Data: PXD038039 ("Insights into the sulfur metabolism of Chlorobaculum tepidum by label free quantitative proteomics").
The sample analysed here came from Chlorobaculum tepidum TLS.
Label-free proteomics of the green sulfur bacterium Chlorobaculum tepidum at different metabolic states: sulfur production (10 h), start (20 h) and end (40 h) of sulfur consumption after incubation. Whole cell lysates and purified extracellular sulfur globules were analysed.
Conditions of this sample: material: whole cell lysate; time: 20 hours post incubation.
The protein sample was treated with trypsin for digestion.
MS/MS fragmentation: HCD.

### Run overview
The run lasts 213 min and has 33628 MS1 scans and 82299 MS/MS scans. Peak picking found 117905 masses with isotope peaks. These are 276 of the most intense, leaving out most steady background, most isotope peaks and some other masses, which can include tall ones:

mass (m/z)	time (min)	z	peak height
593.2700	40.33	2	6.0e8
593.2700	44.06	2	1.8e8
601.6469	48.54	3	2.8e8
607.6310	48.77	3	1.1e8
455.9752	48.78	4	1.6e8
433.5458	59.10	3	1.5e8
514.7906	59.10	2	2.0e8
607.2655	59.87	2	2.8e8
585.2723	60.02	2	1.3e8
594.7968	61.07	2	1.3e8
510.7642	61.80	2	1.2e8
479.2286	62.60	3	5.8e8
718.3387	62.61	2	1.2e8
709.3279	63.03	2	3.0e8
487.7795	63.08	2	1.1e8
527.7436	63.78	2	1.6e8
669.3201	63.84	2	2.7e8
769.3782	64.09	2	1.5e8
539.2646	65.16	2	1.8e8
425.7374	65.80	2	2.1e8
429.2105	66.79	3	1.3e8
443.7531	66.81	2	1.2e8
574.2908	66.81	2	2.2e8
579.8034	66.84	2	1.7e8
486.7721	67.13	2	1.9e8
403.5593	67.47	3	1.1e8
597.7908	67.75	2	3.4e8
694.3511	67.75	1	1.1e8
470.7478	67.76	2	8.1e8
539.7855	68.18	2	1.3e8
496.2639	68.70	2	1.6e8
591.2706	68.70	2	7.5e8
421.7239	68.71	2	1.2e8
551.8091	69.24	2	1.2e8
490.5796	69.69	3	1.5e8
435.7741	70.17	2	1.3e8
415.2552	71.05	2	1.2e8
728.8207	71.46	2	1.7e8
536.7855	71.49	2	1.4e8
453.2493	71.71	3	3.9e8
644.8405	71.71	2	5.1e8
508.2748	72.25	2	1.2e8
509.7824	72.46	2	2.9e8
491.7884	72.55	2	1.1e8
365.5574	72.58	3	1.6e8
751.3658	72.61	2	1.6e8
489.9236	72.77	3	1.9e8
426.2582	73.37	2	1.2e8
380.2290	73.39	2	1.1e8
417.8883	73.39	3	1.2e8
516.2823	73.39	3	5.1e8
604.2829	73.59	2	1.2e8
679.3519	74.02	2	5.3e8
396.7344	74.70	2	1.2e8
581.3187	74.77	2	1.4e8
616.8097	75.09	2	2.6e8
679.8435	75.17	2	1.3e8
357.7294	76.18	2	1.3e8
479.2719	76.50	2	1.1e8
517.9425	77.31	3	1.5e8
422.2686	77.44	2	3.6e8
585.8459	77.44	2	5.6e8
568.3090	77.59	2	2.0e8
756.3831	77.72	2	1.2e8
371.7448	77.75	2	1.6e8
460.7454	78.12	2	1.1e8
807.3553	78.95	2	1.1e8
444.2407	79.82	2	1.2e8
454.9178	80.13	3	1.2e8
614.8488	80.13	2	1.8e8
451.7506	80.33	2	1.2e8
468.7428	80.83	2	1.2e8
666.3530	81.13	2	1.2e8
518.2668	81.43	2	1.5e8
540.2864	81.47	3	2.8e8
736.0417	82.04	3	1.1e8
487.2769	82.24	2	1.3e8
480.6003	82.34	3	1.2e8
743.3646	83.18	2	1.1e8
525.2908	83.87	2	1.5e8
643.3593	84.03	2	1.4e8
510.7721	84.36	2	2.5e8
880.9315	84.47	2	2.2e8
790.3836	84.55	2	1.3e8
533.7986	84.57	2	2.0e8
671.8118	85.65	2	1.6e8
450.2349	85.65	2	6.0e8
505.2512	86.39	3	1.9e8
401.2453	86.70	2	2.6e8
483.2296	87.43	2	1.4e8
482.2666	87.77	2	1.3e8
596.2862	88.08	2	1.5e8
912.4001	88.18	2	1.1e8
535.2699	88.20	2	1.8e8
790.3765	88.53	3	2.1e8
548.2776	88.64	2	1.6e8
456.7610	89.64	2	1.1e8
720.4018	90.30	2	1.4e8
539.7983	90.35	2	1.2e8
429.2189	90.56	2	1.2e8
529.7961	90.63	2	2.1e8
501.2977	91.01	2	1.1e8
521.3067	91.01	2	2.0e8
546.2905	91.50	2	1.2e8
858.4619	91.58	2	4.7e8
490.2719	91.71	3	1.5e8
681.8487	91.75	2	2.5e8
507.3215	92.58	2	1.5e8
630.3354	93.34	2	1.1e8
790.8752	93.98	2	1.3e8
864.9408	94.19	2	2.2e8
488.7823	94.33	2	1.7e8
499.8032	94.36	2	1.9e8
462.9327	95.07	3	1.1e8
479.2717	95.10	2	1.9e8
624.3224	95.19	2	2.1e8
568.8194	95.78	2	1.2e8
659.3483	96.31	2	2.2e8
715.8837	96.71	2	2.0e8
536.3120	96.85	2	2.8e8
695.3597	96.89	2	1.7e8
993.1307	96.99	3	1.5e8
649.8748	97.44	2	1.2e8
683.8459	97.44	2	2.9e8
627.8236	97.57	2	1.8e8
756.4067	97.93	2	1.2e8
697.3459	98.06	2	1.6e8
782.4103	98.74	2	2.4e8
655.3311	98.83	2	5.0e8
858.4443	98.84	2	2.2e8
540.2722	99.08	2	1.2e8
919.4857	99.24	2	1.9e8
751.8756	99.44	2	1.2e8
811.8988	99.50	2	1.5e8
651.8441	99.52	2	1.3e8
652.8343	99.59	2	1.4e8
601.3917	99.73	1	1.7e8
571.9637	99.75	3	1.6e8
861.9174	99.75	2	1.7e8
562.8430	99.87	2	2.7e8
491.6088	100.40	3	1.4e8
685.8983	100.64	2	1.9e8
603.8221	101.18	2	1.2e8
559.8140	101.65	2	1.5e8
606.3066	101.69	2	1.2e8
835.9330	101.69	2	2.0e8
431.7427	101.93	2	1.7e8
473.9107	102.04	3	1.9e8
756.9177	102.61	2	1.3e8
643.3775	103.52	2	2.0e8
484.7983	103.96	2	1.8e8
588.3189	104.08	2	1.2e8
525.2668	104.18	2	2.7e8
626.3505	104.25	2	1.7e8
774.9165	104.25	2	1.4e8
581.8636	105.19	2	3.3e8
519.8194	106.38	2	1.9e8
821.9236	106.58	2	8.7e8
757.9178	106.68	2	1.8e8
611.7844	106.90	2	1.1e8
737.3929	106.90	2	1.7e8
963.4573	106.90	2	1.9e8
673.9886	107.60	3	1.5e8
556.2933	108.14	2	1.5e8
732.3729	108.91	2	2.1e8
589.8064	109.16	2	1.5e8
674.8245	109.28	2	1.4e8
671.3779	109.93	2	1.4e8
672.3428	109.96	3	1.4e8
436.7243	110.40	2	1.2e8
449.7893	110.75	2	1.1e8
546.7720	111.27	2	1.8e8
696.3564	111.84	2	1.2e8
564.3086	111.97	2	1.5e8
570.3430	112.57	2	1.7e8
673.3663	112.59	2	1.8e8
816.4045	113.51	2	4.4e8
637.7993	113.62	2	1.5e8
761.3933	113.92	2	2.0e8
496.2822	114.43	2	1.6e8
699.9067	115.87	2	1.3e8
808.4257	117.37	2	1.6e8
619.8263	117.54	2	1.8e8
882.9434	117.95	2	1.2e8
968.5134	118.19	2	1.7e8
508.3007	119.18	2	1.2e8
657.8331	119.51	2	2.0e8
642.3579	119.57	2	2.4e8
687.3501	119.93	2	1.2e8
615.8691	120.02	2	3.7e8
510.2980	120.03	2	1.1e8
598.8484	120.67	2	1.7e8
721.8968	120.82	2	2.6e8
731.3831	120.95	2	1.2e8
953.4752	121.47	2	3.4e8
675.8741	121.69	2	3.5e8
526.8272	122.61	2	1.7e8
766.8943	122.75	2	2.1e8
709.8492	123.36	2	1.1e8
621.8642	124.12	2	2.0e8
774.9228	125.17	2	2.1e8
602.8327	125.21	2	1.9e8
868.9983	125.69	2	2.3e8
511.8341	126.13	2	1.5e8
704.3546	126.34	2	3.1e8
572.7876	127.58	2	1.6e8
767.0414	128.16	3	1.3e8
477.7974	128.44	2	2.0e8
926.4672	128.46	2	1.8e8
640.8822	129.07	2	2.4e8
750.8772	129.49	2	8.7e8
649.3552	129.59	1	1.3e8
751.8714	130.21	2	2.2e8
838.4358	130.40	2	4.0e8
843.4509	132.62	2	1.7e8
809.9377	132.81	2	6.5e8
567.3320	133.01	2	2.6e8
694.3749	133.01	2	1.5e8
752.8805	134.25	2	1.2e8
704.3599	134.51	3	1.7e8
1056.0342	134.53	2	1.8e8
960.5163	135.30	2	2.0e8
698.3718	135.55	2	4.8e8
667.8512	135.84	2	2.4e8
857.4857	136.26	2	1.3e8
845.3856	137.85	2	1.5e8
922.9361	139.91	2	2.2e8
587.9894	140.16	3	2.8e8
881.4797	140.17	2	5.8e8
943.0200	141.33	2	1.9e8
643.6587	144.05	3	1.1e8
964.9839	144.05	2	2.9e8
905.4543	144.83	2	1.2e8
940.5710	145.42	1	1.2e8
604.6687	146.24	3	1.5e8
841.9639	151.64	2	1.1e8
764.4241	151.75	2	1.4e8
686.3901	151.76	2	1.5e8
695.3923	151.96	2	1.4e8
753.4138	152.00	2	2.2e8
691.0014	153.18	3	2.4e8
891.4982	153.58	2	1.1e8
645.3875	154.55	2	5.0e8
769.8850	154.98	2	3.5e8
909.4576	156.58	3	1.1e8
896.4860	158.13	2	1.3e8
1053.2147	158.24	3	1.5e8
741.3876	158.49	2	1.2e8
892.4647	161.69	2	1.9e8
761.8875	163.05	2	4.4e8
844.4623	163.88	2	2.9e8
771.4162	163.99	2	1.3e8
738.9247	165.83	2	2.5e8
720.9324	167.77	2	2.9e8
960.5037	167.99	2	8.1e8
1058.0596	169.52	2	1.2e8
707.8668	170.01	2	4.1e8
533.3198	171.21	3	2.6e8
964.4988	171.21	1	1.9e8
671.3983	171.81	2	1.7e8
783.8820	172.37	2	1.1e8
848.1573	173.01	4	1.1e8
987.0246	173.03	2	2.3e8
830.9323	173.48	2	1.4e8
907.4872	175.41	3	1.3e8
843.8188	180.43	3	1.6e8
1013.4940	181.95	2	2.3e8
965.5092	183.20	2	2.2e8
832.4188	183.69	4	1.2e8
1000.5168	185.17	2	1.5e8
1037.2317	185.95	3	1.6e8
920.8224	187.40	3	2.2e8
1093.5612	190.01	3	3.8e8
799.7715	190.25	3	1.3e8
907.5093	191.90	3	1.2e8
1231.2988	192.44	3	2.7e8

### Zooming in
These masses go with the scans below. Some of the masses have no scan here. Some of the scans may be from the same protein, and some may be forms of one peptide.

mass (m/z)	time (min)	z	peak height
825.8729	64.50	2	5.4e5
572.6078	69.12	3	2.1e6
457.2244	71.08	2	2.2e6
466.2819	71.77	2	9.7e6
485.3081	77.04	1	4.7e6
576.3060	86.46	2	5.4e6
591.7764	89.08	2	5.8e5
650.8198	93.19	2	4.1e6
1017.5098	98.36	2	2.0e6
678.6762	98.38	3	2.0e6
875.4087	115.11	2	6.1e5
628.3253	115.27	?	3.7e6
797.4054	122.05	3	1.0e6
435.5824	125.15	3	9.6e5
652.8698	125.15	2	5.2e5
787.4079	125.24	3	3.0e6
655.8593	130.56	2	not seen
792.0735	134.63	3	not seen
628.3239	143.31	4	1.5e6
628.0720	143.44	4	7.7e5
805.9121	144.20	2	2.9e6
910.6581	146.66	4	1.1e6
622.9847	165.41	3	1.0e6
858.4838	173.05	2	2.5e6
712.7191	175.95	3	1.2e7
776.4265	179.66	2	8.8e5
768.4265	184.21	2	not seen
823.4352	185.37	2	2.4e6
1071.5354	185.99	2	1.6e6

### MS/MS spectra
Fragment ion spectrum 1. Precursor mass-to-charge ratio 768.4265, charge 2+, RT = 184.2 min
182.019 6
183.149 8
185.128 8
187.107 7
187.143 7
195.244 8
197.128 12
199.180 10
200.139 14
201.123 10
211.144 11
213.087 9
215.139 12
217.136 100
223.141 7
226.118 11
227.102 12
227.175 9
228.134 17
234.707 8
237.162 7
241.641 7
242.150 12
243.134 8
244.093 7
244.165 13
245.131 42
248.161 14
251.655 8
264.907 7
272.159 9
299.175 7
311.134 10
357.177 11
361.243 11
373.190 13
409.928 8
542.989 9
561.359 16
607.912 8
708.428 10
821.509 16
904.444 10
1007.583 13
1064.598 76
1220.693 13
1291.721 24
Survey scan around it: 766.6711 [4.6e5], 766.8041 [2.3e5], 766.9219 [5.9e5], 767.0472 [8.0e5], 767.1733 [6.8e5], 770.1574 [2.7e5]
What it could be:
1. MLAGVGGELFSLLTK, 0.99
From: Dihydroflavonol 4-reductase family (CT1931, Q8KB60)
Matched peaks:
248.161 → y2 +TK
361.243 → y3 +L
561.359 → y5 +SL
708.428 → y6 +F
821.509 → y7 +L
1007.583 → y9 +GE
1064.598 → y10 +G
1220.693 → y12 +GV
1291.721 → y13 +A
245.131 → b2 +ML
373.190 → b4 +AG
217.136 → a2
185.128 → LA internal
187.143 → LT-CO internal
197.128 → LT-H2O internal
199.180 → LL-CO internal
201.123 → SL internal
215.139 → LT internal
227.175 → LL internal
228.134 → AGV internal
242.150 → LAG internal
243.134 → EL internal
244.093 → GGE internal
357.177 → GGEL internal

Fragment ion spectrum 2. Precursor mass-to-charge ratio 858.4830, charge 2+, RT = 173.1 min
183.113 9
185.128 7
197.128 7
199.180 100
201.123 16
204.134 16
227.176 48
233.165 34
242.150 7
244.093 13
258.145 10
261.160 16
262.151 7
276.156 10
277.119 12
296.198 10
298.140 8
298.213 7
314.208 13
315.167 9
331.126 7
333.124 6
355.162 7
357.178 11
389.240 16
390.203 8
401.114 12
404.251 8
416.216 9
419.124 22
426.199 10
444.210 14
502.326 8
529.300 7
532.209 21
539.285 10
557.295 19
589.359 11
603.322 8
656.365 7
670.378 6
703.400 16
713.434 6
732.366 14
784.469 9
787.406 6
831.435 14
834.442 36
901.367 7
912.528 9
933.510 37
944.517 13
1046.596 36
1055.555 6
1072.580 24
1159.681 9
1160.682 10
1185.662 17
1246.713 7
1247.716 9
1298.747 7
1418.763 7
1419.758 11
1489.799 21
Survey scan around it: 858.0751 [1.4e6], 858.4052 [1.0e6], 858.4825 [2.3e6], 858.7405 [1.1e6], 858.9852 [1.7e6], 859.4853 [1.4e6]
What it could be:
1. LIAGDSLLVMNSLLEK, 0.99
From: site-specific DNA-methyltransferase (adenine-specific) (CT1729, Q8KBQ5)
Matched peaks:
276.156 → y2 +EK
389.240 → y3 +L
502.326 → y4 +L
589.359 → y5 +S
703.400 → y6 +N
834.442 → y7 +M
933.510 → y8 +V
1046.596 → y9 +L
1159.681 → y10 +L
1246.713 → y11 +S
1418.763 → y13 +GD
1489.799 → y14 +A
227.176 → b2 +LI
298.213 → b3 +A
557.295 → b6 +GDS
670.378 → b7 +L
258.145 → y2-H2O
539.285 → b6-H2O
199.180 → a2
529.300 → a6
183.113 → SL-H2O internal
185.128 → IA internal
201.123 → SL internal
242.150 → IAG internal
244.093 → AGD internal
296.198 → SLL-H2O internal
314.208 → SLL internal
315.167 → NSL internal
331.126 → AGDS internal
333.124 → MNS internal
357.178 → IAGD internal
1160.682 → y10 isotope
1247.716 → y11 isotope
1419.758 → y13 isotope

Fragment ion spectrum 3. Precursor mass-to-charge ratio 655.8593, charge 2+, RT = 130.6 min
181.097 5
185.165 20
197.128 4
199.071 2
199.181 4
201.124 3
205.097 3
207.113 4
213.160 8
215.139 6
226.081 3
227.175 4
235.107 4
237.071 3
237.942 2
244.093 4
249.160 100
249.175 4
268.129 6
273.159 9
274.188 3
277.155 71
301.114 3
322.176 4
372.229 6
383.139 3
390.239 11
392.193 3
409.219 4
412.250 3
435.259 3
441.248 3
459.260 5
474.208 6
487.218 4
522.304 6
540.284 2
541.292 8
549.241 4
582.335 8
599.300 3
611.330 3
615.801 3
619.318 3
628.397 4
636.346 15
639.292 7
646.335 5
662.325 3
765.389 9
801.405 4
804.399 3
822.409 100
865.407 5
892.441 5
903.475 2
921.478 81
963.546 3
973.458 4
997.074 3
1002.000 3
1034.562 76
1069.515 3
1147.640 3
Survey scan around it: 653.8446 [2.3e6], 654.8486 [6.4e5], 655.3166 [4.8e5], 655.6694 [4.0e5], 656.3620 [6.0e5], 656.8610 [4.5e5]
What it could be:
1. YIIVGENLSFR, 0.99
From: Dihydroflavonol 4-reductase family (CT1931, Q8KB60)
Matched peaks:
409.219 → y3 +SFR
522.304 → y4 +L
636.346 → y5 +N
765.389 → y6 +E
822.409 → y7 +G
921.478 → y8 +V
1034.562 → y9 +I
1147.640 → y10 +I
277.155 → b2 +YI
390.239 → b3 +I
392.193 → y3-NH3
619.318 → y5-NH3
804.399 → y7-H2O
903.475 → y8-H2O
372.229 → b3-H2O
249.160 → a2
185.165 → IV-CO internal
199.181 → II-CO internal
201.124 → LS internal
207.113 → SF-CO internal
213.160 → IV internal
226.081 → EN-H2O internal
227.175 → II internal
235.107 → SF internal
244.093 → EN internal
301.114 → GEN internal

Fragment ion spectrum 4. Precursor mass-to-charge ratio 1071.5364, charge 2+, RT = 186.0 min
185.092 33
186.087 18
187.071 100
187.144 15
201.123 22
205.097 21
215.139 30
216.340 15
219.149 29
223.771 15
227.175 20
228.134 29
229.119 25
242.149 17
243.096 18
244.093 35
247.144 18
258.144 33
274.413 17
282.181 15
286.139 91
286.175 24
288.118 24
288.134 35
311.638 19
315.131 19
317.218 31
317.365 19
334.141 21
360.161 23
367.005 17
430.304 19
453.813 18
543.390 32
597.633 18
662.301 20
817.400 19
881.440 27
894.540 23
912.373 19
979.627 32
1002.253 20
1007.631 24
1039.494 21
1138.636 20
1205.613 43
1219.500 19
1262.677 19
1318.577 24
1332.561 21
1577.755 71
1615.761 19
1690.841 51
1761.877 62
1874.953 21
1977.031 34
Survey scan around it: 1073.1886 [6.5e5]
What it could be: unidentified

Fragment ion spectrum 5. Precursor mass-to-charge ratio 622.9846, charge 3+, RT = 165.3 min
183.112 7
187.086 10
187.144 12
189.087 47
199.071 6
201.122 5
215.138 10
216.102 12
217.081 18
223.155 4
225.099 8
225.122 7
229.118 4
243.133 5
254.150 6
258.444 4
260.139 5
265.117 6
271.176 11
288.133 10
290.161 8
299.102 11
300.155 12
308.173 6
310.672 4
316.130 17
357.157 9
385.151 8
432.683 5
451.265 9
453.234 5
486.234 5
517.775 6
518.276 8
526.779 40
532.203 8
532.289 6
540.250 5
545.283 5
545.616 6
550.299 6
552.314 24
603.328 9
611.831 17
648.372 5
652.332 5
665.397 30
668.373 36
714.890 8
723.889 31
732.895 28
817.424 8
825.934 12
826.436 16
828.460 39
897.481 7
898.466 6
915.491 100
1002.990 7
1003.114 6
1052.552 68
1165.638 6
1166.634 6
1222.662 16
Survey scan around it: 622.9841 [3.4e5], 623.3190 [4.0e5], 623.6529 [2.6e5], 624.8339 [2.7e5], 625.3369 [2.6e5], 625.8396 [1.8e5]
What it could be:
1. DTWELGIHSYLTYLR, 0.99
From: site-specific DNA-methyltransferase (adenine-specific) (CT1729, Q8KBQ5)
Matched peaks:
451.265 → y3 +YLR
552.314 → y4 +T
665.397 → y5 +L
828.460 → y6 +Y
915.491 → y7 +S
1052.552 → y8 +H
526.779 → y8++
1165.638 → y9 +I
1222.662 → y10 +G
611.831 → y10++
668.373 → y11++ +L
732.895 → y12++ +E
825.934 → y13++ +W
217.081 → b2 +DT
532.203 → b4 +WE
271.176 → y2-NH3
648.372 → y5-NH3
897.481 → y7-H2O
898.466 → y7-NH3
517.775 → y8-H2O++
723.889 → y12-H2O++
817.424 → y13-NH3++
199.071 → b2-H2O
385.151 → b3-H2O
189.087 → a2
187.144 → LT-CO internal
215.138 → LT internal
225.099 → HS internal
225.122 → EL-H2O internal
243.133 → EL internal
260.139 → TW-CO internal
265.117 → TY internal
288.133 → TW internal
300.155 → ELG internal
308.173 → GIH internal
316.130 → WE internal
486.234 → WELG internal
826.436 → y13++ isotope
1166.634 → y9 isotope

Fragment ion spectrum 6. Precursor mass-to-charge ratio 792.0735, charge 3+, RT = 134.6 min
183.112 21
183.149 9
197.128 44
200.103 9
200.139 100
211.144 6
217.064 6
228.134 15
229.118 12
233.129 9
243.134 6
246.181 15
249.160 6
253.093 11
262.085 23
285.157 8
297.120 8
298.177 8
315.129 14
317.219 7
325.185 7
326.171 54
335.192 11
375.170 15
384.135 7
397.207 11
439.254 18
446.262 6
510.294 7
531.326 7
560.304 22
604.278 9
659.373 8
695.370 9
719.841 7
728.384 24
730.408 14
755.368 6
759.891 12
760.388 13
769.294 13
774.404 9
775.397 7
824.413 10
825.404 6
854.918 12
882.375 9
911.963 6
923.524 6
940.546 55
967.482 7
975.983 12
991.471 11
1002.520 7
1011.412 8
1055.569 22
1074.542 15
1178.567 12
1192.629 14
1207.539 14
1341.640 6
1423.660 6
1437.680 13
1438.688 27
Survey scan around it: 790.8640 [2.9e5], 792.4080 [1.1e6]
What it could be:
1. NLPVEIAQADMHDPIAVNEAVK, 0.99
From: Dihydroflavonol 4-reductase family (CT1931, Q8KB60)
Matched peaks:
246.181 → y2 +VK
317.219 → y3 +A
446.262 → y4 +E
560.304 → y5 +N
659.373 → y6 +V
730.408 → y7 +A
940.546 → y9 +PI
1055.569 → y10 +D
1192.629 → y11 +H
1438.688 → y13 +DM
755.368 → y14++ +A
854.918 → y16++ +AQ
975.983 → y18++ +EI
228.134 → b2 +NL
325.185 → b3 +P
923.524 → y9-NH3
200.139 → a2
285.157 → AVN internal
315.129 → QAD internal
326.171 → PVE internal
384.135 → DMH internal
397.207 → DPIA internal
439.254 → LPVE internal
510.294 → PVEIA internal

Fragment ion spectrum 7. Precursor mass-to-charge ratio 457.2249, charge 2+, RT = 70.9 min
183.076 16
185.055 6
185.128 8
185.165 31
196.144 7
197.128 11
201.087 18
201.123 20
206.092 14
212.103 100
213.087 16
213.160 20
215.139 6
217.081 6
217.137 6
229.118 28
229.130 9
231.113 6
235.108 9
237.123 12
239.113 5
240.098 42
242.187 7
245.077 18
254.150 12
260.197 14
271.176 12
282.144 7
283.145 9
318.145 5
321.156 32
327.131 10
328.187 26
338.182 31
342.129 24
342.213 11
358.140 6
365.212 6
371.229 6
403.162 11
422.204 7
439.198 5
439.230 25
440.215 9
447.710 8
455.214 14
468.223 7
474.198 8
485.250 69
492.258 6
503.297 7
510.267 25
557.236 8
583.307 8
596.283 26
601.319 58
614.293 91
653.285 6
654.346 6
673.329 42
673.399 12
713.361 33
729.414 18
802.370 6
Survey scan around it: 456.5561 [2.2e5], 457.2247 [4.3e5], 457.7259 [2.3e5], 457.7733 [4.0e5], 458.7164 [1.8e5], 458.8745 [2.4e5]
What it could be:
1. EAVEFYR, 0.98
From: site-specific DNA-methyltransferase (adenine-specific) (CT1729, Q8KBQ5)
Matched peaks:
338.182 → y2 +YR
485.250 → y3 +F
614.293 → y4 +E
713.361 → y5 +V
201.087 → b2 +EA
321.156 → y2-NH3
468.223 → y3-NH3
596.283 → y4-H2O
183.076 → b2-H2O
282.144 → b3-H2O

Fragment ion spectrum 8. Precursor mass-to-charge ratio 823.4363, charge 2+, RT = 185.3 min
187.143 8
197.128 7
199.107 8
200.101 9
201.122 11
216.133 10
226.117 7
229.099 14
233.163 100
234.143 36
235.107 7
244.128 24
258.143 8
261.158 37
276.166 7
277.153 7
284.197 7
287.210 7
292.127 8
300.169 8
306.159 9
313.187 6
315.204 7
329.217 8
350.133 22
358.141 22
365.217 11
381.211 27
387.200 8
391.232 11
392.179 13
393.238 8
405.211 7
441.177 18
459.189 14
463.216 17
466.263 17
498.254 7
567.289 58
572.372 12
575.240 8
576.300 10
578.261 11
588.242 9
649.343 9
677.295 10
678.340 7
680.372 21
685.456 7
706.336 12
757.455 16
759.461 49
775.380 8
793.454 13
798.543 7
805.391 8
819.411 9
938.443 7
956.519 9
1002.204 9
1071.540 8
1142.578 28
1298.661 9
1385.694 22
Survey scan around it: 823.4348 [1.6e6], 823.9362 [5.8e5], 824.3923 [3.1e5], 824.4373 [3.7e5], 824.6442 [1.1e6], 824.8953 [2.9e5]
What it could be:
1. FLSGVADYLIWFSK, 0.99
From: site-specific DNA-methyltransferase (adenine-specific) (CT1729, Q8KBQ5)
Matched peaks:
234.143 → y2 +SK
381.211 → y3 +F
567.289 → y4 +W
680.372 → y5 +I
793.454 → y6 +L
956.519 → y7 +Y
1071.540 → y8 +D
1142.578 → y9 +A
1298.661 → y11 +GV
1385.694 → y12 +S
261.158 → b2 +FL
405.211 → b4 +SG
216.133 → y2-H2O
387.200 → b4-H2O
233.163 → a2
201.122 → LS internal
226.117 → SGV-H2O internal
235.107 → FS internal
244.128 → SGV internal
258.143 → LSG internal
277.153 → YL internal
300.169 → IW internal
350.133 → ADY internal
392.179 → DYL internal
463.216 → ADYL internal

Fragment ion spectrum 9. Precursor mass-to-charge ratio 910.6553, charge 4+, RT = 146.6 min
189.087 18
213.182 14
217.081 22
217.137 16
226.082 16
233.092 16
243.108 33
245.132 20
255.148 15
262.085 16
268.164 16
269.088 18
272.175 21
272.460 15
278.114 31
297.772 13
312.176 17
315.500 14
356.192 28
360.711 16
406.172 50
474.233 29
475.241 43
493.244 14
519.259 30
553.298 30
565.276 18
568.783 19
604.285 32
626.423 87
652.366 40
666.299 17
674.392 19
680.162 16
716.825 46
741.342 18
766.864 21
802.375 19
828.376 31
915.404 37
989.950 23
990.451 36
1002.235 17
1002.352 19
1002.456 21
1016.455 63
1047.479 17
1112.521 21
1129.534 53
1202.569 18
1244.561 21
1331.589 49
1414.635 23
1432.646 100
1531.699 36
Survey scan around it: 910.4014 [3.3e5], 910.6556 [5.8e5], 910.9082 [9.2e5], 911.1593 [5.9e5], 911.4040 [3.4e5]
What it could be:
1. YNQLYWLSEGEYN(+0.98)GNEFVTSDLTSSHEYHR, 0.75
2. YNQLYWLSEGEYNGN(+0.98)EFVTSDLTSSHEYHR, 0.10
From: site-specific DNA-methyltransferase (adenine-specific) (CT1729, Q8KBQ5)
Matched peaks for the first candidate:
312.176 → y2 +HR
475.241 → y3 +Y
604.285 → y4 +E
741.342 → y5 +H
828.376 → y6 +S
915.404 → y7 +S
1016.455 → y8 +T
1129.534 → y9 +L
565.276 → y9++
1244.561 → y10 +D
1331.589 → y11 +S
666.299 → y11++
1432.646 → y12 +T
716.825 → y12++
1531.699 → y13 +V
989.950 → y17++
1047.479 → y18++ +N(+0.98)
278.114 → b2 +YN
406.172 → b3 +Q
519.259 → b4 +L
1112.521 → y9-NH3
1414.635 → y12-H2O
189.087 → TS internal
217.081 → SE internal
243.108 → NQ internal
356.192 → NQL internal
990.451 → y17++ isotope

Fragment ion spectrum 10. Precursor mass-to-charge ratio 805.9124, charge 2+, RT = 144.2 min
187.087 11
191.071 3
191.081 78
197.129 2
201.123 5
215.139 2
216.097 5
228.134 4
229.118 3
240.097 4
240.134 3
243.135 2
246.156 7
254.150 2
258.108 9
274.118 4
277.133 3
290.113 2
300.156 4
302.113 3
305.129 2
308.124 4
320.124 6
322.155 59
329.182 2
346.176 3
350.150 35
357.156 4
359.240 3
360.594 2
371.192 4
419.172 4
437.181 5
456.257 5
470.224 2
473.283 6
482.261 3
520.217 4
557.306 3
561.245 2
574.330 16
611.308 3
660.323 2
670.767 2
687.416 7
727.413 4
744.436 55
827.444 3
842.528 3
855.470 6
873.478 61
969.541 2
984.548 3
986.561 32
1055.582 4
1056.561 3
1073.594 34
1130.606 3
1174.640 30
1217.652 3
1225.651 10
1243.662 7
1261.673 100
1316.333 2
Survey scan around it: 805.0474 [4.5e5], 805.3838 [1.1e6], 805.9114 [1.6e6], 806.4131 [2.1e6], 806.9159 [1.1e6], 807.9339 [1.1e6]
What it could be:
1. YWSTSIEGLTNLAR, 0.99
From: site-specific DNA-methyltransferase (adenine-specific) (CT1729, Q8KBQ5)
Matched peaks:
246.156 → y2 +AR
359.240 → y3 +L
473.283 → y4 +N
574.330 → y5 +T
687.416 → y6 +L
744.436 → y7 +G
873.478 → y8 +E
986.561 → y9 +I
1073.594 → y10 +S
1174.640 → y11 +T
1261.673 → y12 +S
350.150 → b2 +YW
437.181 → b3 +S
456.257 → y4-NH3
557.306 → y5-NH3
727.413 → y7-NH3
855.470 → y8-H2O
969.541 → y9-NH3
1055.582 → y10-H2O
1056.561 → y10-NH3
1243.662 → y12-H2O
419.172 → b3-H2O
520.217 → b4-H2O
322.155 → a2
197.129 → LT-H2O internal
201.123 → SI internal
215.139 → LT internal
216.097 → TN internal
228.134 → NL internal
243.135 → IE internal
274.118 → WS internal
300.156 → IEG internal
329.182 → LTN internal

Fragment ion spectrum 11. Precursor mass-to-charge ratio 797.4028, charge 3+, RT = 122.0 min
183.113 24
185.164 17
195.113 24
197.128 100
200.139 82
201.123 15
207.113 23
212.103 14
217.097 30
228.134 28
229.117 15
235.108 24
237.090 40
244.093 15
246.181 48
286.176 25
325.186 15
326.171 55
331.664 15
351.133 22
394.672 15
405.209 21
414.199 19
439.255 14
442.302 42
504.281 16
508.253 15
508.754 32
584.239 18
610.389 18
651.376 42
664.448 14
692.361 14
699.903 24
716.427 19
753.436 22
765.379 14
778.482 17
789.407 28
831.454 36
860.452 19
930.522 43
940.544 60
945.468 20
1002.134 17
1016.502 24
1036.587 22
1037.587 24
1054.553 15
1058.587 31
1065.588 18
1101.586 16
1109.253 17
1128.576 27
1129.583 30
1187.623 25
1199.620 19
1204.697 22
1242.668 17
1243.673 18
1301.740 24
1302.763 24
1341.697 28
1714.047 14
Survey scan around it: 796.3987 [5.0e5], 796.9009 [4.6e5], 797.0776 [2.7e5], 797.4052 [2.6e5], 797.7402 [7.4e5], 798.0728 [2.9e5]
Relative to scan 6, the neutral mass is about 15.99 Da heavier. The peaks in common include that scan's b2, b3, y2 and y9.
What it could be:
1. NLPVEIAQADM(+15.99)HDPIAVNEAVK, 0.60
From: Dihydroflavonol 4-reductase family (CT1931, Q8KB60), if the peptide is right
Matched peaks:
246.181 → y2 +VK
940.544 → y9
228.134 → b2 +NL
325.186 → b3 +P
1129.583 → y21-H2O++
200.139 → a2
Probably co-isolated: FSATEQVDVIVTER [z=2] - b2 235.108, y3 405.209, y4 504.281, y6 716.427, y7 831.454, y8 930.522, y9 1058.587, y10 1187.623

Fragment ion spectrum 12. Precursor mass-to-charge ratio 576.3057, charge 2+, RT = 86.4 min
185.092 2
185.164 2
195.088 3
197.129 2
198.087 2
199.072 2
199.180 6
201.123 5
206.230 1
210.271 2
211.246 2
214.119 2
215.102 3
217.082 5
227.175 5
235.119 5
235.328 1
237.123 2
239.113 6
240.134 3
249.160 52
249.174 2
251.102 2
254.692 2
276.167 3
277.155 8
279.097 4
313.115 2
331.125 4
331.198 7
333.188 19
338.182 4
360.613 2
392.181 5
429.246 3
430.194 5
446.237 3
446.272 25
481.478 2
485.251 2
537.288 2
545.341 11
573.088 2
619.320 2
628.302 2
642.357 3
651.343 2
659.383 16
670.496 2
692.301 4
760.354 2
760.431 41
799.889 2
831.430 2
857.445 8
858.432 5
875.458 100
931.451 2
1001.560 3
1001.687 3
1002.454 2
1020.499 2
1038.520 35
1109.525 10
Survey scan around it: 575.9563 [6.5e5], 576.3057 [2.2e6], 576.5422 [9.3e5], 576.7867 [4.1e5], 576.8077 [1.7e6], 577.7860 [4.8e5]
What it could be:
1. LYDTNVLGTR, 0.99
From: Dihydroflavonol 4-reductase family (CT1931, Q8KB60)
Matched peaks:
276.167 → y2 +TR
333.188 → y3 +G
446.272 → y4 +L
545.341 → y5 +V
659.383 → y6 +N
760.431 → y7 +T
875.458 → y8 +D
1038.520 → y9 +Y
277.155 → b2 +LY
392.181 → b3 +D
429.246 → y4-NH3
642.357 → y6-NH3
857.445 → y8-H2O
858.432 → b8-H2O
249.160 → a2
199.072 → DT-H2O internal
214.119 → NV internal
217.082 → DT internal
251.102 → YD-CO internal
279.097 → YD internal
313.115 → DTN-H2O internal
331.125 → DTN internal
430.194 → DTNV internal

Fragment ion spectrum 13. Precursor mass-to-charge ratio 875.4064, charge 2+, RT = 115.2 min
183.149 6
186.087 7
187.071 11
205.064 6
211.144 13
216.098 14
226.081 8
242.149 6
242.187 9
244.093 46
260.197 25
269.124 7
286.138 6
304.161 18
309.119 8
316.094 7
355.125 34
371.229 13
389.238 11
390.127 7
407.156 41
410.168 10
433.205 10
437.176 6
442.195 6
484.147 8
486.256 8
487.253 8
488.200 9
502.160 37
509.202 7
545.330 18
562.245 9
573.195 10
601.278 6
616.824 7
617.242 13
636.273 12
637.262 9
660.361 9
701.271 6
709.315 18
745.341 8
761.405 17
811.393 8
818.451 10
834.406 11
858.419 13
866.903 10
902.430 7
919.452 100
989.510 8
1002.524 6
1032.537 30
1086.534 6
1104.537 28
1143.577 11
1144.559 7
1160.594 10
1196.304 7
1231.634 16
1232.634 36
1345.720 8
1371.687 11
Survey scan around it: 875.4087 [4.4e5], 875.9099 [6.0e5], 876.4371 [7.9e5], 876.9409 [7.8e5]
What it could be:
1. QGEGM(+15.99)AQLPLFEEER, 0.99
From: site-specific DNA-methyltransferase (adenine-specific) (CT1729, Q8KBQ5)
Matched peaks:
304.161 → y2 +ER
433.205 → y3 +E
562.245 → y4 +E
709.315 → y5 +F
919.452 → y7 +PL
1032.537 → y8 +L
1160.594 → y9 +Q
1231.634 → y10 +A
186.087 → b2 +QG
902.430 → y7-NH3
1143.577 → y9-NH3
1371.687 → y12-CH4SO
355.125 → b4-NH3
502.160 → b5-NH3
573.195 → b6-NH3
866.903 → precursor-NH3++
226.081 → GEG-H2O internal
244.093 → GEG internal
487.253 → PLFE internal
745.341 → PLFEEE internal

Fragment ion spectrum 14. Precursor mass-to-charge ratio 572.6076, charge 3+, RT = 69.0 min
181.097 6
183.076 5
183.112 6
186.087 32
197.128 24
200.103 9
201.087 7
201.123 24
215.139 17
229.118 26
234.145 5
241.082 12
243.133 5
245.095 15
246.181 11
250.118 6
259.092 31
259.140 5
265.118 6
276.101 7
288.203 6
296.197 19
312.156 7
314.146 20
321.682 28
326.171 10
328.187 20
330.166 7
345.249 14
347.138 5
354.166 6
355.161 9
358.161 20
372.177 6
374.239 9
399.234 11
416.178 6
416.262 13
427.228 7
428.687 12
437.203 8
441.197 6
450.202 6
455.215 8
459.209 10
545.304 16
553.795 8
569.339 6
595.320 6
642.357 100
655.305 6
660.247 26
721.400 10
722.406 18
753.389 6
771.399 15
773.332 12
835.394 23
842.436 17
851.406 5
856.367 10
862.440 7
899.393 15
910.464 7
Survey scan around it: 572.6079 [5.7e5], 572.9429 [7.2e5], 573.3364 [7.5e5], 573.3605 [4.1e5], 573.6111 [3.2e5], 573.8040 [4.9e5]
What it could be:
1. DGKDEDLTAEPEQIR, 0.99
From: site-specific DNA-methyltransferase (adenine-specific) (CT1729, Q8KBQ5)
Matched peaks:
288.203 → y2 +IR
416.262 → y3 +Q
545.304 → y4 +E
642.357 → y5 +P
321.682 → y5++
771.399 → y6 +E
842.436 → y7 +A
416.178 → b4
660.247 → b6 +ED
773.332 → b7 +L
399.234 → y3-NH3
753.389 → y6-H2O
856.367 → b8-H2O
428.687 → b8-H2O++
312.156 → DLT-H2O internal
330.166 → DLT internal
355.161 → PEQ internal
358.161 → EDL internal
459.209 → EDLT internal

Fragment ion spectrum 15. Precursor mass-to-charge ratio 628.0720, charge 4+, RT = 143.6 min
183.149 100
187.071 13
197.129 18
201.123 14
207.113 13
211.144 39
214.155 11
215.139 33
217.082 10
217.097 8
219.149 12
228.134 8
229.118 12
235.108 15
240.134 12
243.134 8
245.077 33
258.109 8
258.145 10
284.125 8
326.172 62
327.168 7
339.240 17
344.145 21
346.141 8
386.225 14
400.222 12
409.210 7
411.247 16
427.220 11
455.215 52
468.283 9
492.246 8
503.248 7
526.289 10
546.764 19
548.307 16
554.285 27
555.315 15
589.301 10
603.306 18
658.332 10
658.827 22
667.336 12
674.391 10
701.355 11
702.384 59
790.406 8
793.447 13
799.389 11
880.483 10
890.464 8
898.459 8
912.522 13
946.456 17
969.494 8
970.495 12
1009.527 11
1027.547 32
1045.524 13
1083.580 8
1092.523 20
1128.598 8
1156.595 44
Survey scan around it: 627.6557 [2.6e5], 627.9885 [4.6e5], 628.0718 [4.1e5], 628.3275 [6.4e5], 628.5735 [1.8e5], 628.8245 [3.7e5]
What it could be:
1. ELLTESGSIFVQISDENVHHVR, 0.90
From: site-specific DNA-methyltransferase (adenine-specific) (CT1729, Q8KBQ5)
Matched peaks:
411.247 → y3 +HVR
548.307 → y4 +H
890.464 → y7 +ENV
503.248 → y8++ +D
1092.523 → y9 +S
546.764 → y9++
603.306 → y10++ +I
667.336 → y11++ +Q
790.406 → y13++ +FV
243.134 → b2 +EL
658.332 → y11-H2O++
658.827 → y11-NH3++
799.389 → b8-H2O
215.139 → a2

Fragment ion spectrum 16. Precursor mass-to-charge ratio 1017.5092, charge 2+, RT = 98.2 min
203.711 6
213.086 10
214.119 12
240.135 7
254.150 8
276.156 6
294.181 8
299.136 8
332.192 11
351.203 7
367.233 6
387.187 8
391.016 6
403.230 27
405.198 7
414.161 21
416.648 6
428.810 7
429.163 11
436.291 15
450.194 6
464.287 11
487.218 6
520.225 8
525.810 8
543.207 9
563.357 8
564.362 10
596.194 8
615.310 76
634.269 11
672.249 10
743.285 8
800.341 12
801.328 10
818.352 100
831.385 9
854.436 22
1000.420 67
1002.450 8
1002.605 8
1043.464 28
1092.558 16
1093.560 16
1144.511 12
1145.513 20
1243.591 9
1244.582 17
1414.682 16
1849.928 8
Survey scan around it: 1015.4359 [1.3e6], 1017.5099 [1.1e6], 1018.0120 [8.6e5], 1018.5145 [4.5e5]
What it could be:
1. VNNPPVGLVTPDTDPDAGQK, 0.90
From: site-specific DNA-methyltransferase (adenine-specific) (CT1729, Q8KBQ5)
Matched peaks:
332.192 → y3 +GQK
403.230 → y4 +A
615.310 → y6 +PD
831.385 → y8 +TD
1043.464 → y10 +PD
1144.511 → y11 +T
1243.591 → y12 +V
214.119 → b2 +VN
254.150 → PVG internal
294.181 → PPV internal
351.203 → PPVG internal
367.233 → PVGL internal
429.163 → PDTD internal
464.287 → PPVGL internal
563.357 → PPVGLV internal

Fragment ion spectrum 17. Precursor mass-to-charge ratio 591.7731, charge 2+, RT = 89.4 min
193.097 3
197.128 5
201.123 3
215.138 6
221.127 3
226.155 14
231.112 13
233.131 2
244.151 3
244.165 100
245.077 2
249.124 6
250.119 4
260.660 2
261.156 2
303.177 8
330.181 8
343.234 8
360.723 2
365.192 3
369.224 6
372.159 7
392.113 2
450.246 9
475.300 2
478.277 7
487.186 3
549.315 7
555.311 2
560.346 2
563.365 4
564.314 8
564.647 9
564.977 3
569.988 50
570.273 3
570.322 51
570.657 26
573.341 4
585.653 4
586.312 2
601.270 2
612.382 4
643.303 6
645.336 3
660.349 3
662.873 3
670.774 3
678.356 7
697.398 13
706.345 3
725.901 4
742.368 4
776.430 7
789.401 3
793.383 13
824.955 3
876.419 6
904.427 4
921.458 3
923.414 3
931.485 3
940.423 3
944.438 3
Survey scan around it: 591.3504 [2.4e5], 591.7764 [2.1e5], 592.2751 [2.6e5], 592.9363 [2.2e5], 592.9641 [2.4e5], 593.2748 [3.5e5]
What it could be:
1. ELM(+15.99)DEVFGAR, 0.90
From: site-specific DNA-methyltransferase (adenine-specific) (CT1729, Q8KBQ5)
Matched peaks:
303.177 → y3 +GAR
450.246 → y4 +F
549.315 → y5 +V
678.356 → y6 +E
793.383 → y7 +D
940.423 → y8 +M(+15.99)
660.349 → y6-H2O
876.419 → y8-CH4SO
372.159 → b3-H2O
487.186 → b4-H2O
944.438 → b9-CH4SO
215.138 → a2

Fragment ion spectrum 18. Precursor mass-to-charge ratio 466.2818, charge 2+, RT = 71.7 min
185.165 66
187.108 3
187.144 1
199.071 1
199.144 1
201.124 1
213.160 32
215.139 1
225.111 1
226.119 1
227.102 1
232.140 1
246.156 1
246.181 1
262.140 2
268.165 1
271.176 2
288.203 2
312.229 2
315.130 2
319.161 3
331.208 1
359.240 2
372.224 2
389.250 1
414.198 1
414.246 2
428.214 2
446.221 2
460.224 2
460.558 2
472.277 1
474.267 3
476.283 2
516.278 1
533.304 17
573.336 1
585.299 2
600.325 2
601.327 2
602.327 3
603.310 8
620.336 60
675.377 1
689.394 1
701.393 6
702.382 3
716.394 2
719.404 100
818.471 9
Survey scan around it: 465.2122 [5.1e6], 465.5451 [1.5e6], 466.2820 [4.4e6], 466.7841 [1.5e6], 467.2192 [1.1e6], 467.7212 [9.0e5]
What it could be:
1. LVVSGSTLR, 0.99
From: site-specific DNA-methyltransferase (adenine-specific) (CT1729, Q8KBQ5)
Matched peaks:
288.203 → y2 +LR
389.250 → y3 +T
476.283 → y4 +S
533.304 → y5 +G
620.336 → y6 +S
719.404 → y7 +V
818.471 → y8 +V
213.160 → b2 +LV
312.229 → b3 +V
271.176 → y2-NH3
372.224 → y3-NH3
516.278 → y5-NH3
602.327 → y6-H2O
603.310 → y6-NH3
701.393 → y7-H2O
702.382 → y7-NH3
185.165 → a2
187.108 → VS internal
187.144 → TL-CO internal
199.144 → VV internal
215.139 → TL internal

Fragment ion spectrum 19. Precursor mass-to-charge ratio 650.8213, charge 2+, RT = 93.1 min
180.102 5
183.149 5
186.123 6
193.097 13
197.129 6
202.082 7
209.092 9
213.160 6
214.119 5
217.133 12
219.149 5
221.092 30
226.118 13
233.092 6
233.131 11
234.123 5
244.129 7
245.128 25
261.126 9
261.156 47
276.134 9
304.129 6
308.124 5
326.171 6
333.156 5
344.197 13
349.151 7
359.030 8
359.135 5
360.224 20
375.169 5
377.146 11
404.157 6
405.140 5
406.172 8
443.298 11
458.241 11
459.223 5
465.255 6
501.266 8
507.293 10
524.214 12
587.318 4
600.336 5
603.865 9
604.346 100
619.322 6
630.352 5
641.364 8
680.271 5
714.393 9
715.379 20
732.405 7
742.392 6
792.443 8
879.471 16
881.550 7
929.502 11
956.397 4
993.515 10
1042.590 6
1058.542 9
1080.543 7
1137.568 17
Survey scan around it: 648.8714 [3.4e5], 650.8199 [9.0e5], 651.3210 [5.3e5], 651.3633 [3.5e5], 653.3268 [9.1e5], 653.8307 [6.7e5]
What it could be:
1. YGSNFQPFVNK, 0.99
From: site-specific DNA-methyltransferase (adenine-specific) (CT1729, Q8KBQ5)
Matched peaks:
261.156 → y2 +NK
360.224 → y3 +V
507.293 → y4 +F
604.346 → y5 +P
732.405 → y6 +Q
879.471 → y7 +F
993.515 → y8 +N
1080.543 → y9 +S
1137.568 → y10 +G
221.092 → b2 +YG
308.124 → b3 +S
244.129 → y2-NH3
587.318 → y5-NH3
715.379 → y6-NH3
404.157 → b4-H2O
405.140 → b4-NH3
680.271 → b6-NH3
193.097 → a2
186.123 → VN-CO internal
202.082 → SN internal
214.119 → VN internal
217.133 → PF-CO internal
226.118 → QP internal
245.128 → PF internal
276.134 → FQ internal
344.197 → PFV internal
349.151 → SNF internal
406.172 → GSNF internal
458.241 → PFVN internal

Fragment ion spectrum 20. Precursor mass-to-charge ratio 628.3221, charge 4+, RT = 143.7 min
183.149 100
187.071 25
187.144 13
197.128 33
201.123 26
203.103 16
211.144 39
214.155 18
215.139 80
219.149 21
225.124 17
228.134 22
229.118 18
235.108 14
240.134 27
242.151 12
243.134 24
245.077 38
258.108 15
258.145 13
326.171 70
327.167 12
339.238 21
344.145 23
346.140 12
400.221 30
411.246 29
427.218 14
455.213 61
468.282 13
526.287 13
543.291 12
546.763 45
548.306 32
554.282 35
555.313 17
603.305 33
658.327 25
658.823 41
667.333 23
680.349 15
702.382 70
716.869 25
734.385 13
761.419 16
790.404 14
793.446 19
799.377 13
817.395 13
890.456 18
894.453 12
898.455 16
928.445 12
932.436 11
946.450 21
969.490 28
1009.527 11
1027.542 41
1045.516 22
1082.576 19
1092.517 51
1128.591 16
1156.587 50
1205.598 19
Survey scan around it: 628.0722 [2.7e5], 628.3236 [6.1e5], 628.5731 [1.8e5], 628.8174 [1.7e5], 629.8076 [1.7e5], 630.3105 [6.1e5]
What it could be:
1. ELLTESGSIFVQISDENVHHVR picked at isotope +1, 0.99
From: site-specific DNA-methyltransferase (adenine-specific) (CT1729, Q8KBQ5)
Matched peaks:
411.246 → y3 +HVR
548.306 → y4 +H
761.419 → y6 +NV
890.456 → y7 +E
1092.517 → y9 +SD
546.763 → y9++
1205.598 → y10 +I
603.305 → y10++
667.333 → y11++ +Q
716.869 → y12++ +V
790.404 → y13++ +F
243.134 → b2 +EL
817.395 → b8
658.327 → y11-H2O++
658.823 → y11-NH3++
225.124 → b2-H2O
799.377 → b8-H2O
215.139 → a2
240.134 → GSI-H2O internal
258.145 → GSI internal

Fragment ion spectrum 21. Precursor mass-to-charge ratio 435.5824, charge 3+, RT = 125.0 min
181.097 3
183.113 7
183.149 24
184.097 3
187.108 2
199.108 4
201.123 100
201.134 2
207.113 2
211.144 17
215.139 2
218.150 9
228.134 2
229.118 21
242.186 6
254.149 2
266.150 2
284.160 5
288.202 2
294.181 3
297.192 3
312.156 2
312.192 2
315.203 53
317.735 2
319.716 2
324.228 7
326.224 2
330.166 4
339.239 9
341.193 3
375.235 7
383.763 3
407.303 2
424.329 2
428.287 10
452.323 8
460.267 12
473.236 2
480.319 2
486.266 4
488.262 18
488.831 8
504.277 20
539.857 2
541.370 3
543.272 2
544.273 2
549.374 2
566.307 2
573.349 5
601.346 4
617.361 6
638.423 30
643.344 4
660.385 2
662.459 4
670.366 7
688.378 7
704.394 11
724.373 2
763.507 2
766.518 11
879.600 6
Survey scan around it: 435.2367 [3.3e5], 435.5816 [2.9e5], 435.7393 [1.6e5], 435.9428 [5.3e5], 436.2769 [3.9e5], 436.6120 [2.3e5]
What it could be:
1. RPSFISIESLR, 0.99
From: Dihydroflavonol 4-reductase family (CT1931, Q8KB60)
Matched peaks:
288.202 → y2 +LR
375.235 → y3 +S
504.277 → y4 +E
617.361 → y5 +I
704.394 → y6 +S
341.193 → b3 +RPS
488.262 → b4 +F
601.346 → b5 +I
688.378 → b6 +S
486.266 → y4-H2O
566.307 → y10-NH3++
670.366 → b6-H2O
460.267 → a4
573.349 → a5
660.385 → a6
Probably co-isolated: DLTPLKPLLPAK [z=3] - y2 218.150, b2 229.118, y3 315.203, b3 330.166, y4 428.287, y5 541.370, y6 638.423, y7 766.518, y8 879.600

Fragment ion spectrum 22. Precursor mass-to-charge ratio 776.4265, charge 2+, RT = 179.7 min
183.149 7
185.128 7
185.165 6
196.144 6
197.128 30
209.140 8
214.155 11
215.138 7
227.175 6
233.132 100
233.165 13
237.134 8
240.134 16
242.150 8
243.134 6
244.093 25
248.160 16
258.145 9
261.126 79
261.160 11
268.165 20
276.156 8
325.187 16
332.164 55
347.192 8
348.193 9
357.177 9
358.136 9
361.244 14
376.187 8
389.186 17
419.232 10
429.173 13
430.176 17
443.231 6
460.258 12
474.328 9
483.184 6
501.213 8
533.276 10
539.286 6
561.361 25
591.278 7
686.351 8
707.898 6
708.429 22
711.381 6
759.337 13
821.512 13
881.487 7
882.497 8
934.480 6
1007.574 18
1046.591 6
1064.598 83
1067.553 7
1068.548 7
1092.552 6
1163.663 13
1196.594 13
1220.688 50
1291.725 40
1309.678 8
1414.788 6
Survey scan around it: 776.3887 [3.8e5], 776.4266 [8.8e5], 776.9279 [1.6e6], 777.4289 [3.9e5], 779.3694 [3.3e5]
Against scan 1, the neutral mass is about 16.00 Da heavier. Recurring here: that scan's y3, y5, y6, y7, y9, y10, y12 and y13. Moved by the same mass: scan 1's b2 to 261.126, b4 to 389.186.
What it could be:
1. M(+15.99)LAGVGGELFSLLTK, 0.99
From: Dihydroflavonol 4-reductase family (CT1931, Q8KB60)
Matched peaks:
248.160 → y2 +TK
361.244 → y3 +L
474.328 → y4 +L
561.361 → y5 +S
708.429 → y6 +F
821.512 → y7 +L
1007.574 → y9 +GE
1064.598 → y10 +G
1163.663 → y11 +V
1220.688 → y12 +G
1291.725 → y13 +A
261.126 → b2 +M(+15.99)L
332.164 → b3 +A
389.186 → b4 +G
1046.591 → y10-H2O
197.128 → b2-CH4SO
268.165 → b3-CH4SO
325.187 → b4-CH4SO
233.132 → a2
185.128 → LA internal
215.138 → LT internal
227.175 → LL internal
233.165 → LF-CO internal
243.134 → EL internal
244.093 → GGE internal
261.160 → LF internal
348.193 → LFS internal
357.177 → GGEL internal
Probably co-isolated: QLIEADGLLEFFR [z=2] - b2 242.150, y5 711.381, y7 881.487, y9 1067.553, y10 1196.594, y11 1309.678

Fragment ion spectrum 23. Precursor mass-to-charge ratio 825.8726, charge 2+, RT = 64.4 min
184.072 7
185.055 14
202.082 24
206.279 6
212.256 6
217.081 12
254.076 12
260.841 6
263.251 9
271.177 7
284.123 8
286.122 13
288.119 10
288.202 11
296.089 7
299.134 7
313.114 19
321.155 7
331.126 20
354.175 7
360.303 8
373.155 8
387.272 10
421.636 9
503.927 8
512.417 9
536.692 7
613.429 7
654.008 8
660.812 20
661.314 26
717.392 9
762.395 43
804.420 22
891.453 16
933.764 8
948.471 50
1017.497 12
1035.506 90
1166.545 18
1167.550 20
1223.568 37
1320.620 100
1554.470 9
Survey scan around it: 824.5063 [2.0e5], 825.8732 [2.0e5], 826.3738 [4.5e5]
What it could be:
1. NSEPGMSGSSSNEVLR, 0.99
From: Dihydroflavonol 4-reductase family (CT1931, Q8KB60)
Matched peaks:
288.202 → y2 +LR
387.272 → y3 +V
717.392 → y6 +SNE
804.420 → y7 +S
891.453 → y8 +S
948.471 → y9 +G
1035.506 → y10 +S
1166.545 → y11 +M
1223.568 → y12 +G
1320.620 → y13 +P
660.812 → y13++
202.082 → b2 +NS
331.126 → b3 +E
271.177 → y2-NH3
1017.497 → y10-H2O
184.072 → b2-H2O
185.055 → b2-NH3
313.114 → b3-H2O
217.081 → SE internal
284.123 → EPG internal
286.122 → PGM internal
373.155 → PGMS internal
661.314 → y13++ isotope
1167.550 → y11 isotope

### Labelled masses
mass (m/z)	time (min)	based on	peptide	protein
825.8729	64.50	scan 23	NSEPGMSGSSSNEVLR	Dihydroflavonol 4-reductase family (Q8KB60)
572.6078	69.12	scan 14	DGKDEDLTAEPEQIR	site-specific DNA-methyltransferase (adenine-specific) (Q8KBQ5)
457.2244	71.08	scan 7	EAVEFYR	site-specific DNA-methyltransferase (adenine-specific) (Q8KBQ5)
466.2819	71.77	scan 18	LVVSGSTLR	site-specific DNA-methyltransferase (adenine-specific) (Q8KBQ5)
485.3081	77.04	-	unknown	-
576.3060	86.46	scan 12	LYDTNVLGTR	Dihydroflavonol 4-reductase family (Q8KB60)
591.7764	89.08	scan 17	ELM(+15.99)DEVFGAR	site-specific DNA-methyltransferase (adenine-specific) (Q8KBQ5)
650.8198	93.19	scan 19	YGSNFQPFVNK	site-specific DNA-methyltransferase (adenine-specific) (Q8KBQ5)
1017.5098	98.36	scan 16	VNNPPVGLVTPDTDPDAGQK	site-specific DNA-methyltransferase (adenine-specific) (Q8KBQ5)
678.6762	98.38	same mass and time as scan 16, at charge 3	VNNPPVGLVTPDTDPDAGQK	site-specific DNA-methyltransferase (adenine-specific) (Q8KBQ5)
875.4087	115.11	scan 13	QGEGM(+15.99)AQLPLFEEER	site-specific DNA-methyltransferase (adenine-specific) (Q8KBQ5)
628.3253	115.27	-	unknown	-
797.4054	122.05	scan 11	NLPVEIAQADM(+15.99)HDPIAVNEAVK (uncertain)	Dihydroflavonol 4-reductase family (Q8KB60), if the peptide is right
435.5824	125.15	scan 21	RPSFISIESLR	Dihydroflavonol 4-reductase family (Q8KB60)
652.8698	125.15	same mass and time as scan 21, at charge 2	RPSFISIESLR	Dihydroflavonol 4-reductase family (Q8KB60)
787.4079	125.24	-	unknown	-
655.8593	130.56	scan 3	YIIVGENLSFR	Dihydroflavonol 4-reductase family (Q8KB60)
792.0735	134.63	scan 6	NLPVEIAQADMHDPIAVNEAVK	Dihydroflavonol 4-reductase family (Q8KB60)
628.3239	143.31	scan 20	ELLTESGSIFVQISDENVHHVR picked at isotope +1	site-specific DNA-methyltransferase (adenine-specific) (Q8KBQ5)
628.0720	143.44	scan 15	ELLTESGSIFVQISDENVHHVR	site-specific DNA-methyltransferase (adenine-specific) (Q8KBQ5)
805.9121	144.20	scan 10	YWSTSIEGLTNLAR	site-specific DNA-methyltransferase (adenine-specific) (Q8KBQ5)
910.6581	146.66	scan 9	YNQLYWLSEGEYN(+0.98)GNEFVTSDLTSSHEYHR (uncertain)	site-specific DNA-methyltransferase (adenine-specific) (Q8KBQ5)
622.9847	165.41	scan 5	DTWELGIHSYLTYLR	site-specific DNA-methyltransferase (adenine-specific) (Q8KBQ5)
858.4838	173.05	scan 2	LIAGDSLLVMNSLLEK	site-specific DNA-methyltransferase (adenine-specific) (Q8KBQ5)
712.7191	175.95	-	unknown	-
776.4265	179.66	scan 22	M(+15.99)LAGVGGELFSLLTK	Dihydroflavonol 4-reductase family (Q8KB60)
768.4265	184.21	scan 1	MLAGVGGELFSLLTK	Dihydroflavonol 4-reductase family (Q8KB60)
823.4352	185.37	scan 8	FLSGVADYLIWFSK	site-specific DNA-methyltransferase (adenine-specific) (Q8KBQ5)
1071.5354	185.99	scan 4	unknown	-

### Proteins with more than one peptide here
- Scans 1, 3, 6, 12, 21, 22 and 23: 6 peptides of Dihydroflavonol 4-reductase family (CT1931, Q8KB60). These scans cover residues 48-69, 91-100, 183-198, 238-248 and 274-299 of its 333 residues. Scan 11 may belong here too.
- Scans 2, 5, 7, 8, 9, 10, 13, 14, 15, 16, 17, 18, 19 and 20: 13 peptides of site-specific DNA-methyltransferase (adenine-specific) (CT1729, Q8KBQ5). These scans cover residues 25-44, 107-121, 127-133, 142-157, 177-187, 192-206, 210-224, 232-263, 281-294, 301-330, 346-359 and 363-371 of its 1122 residues.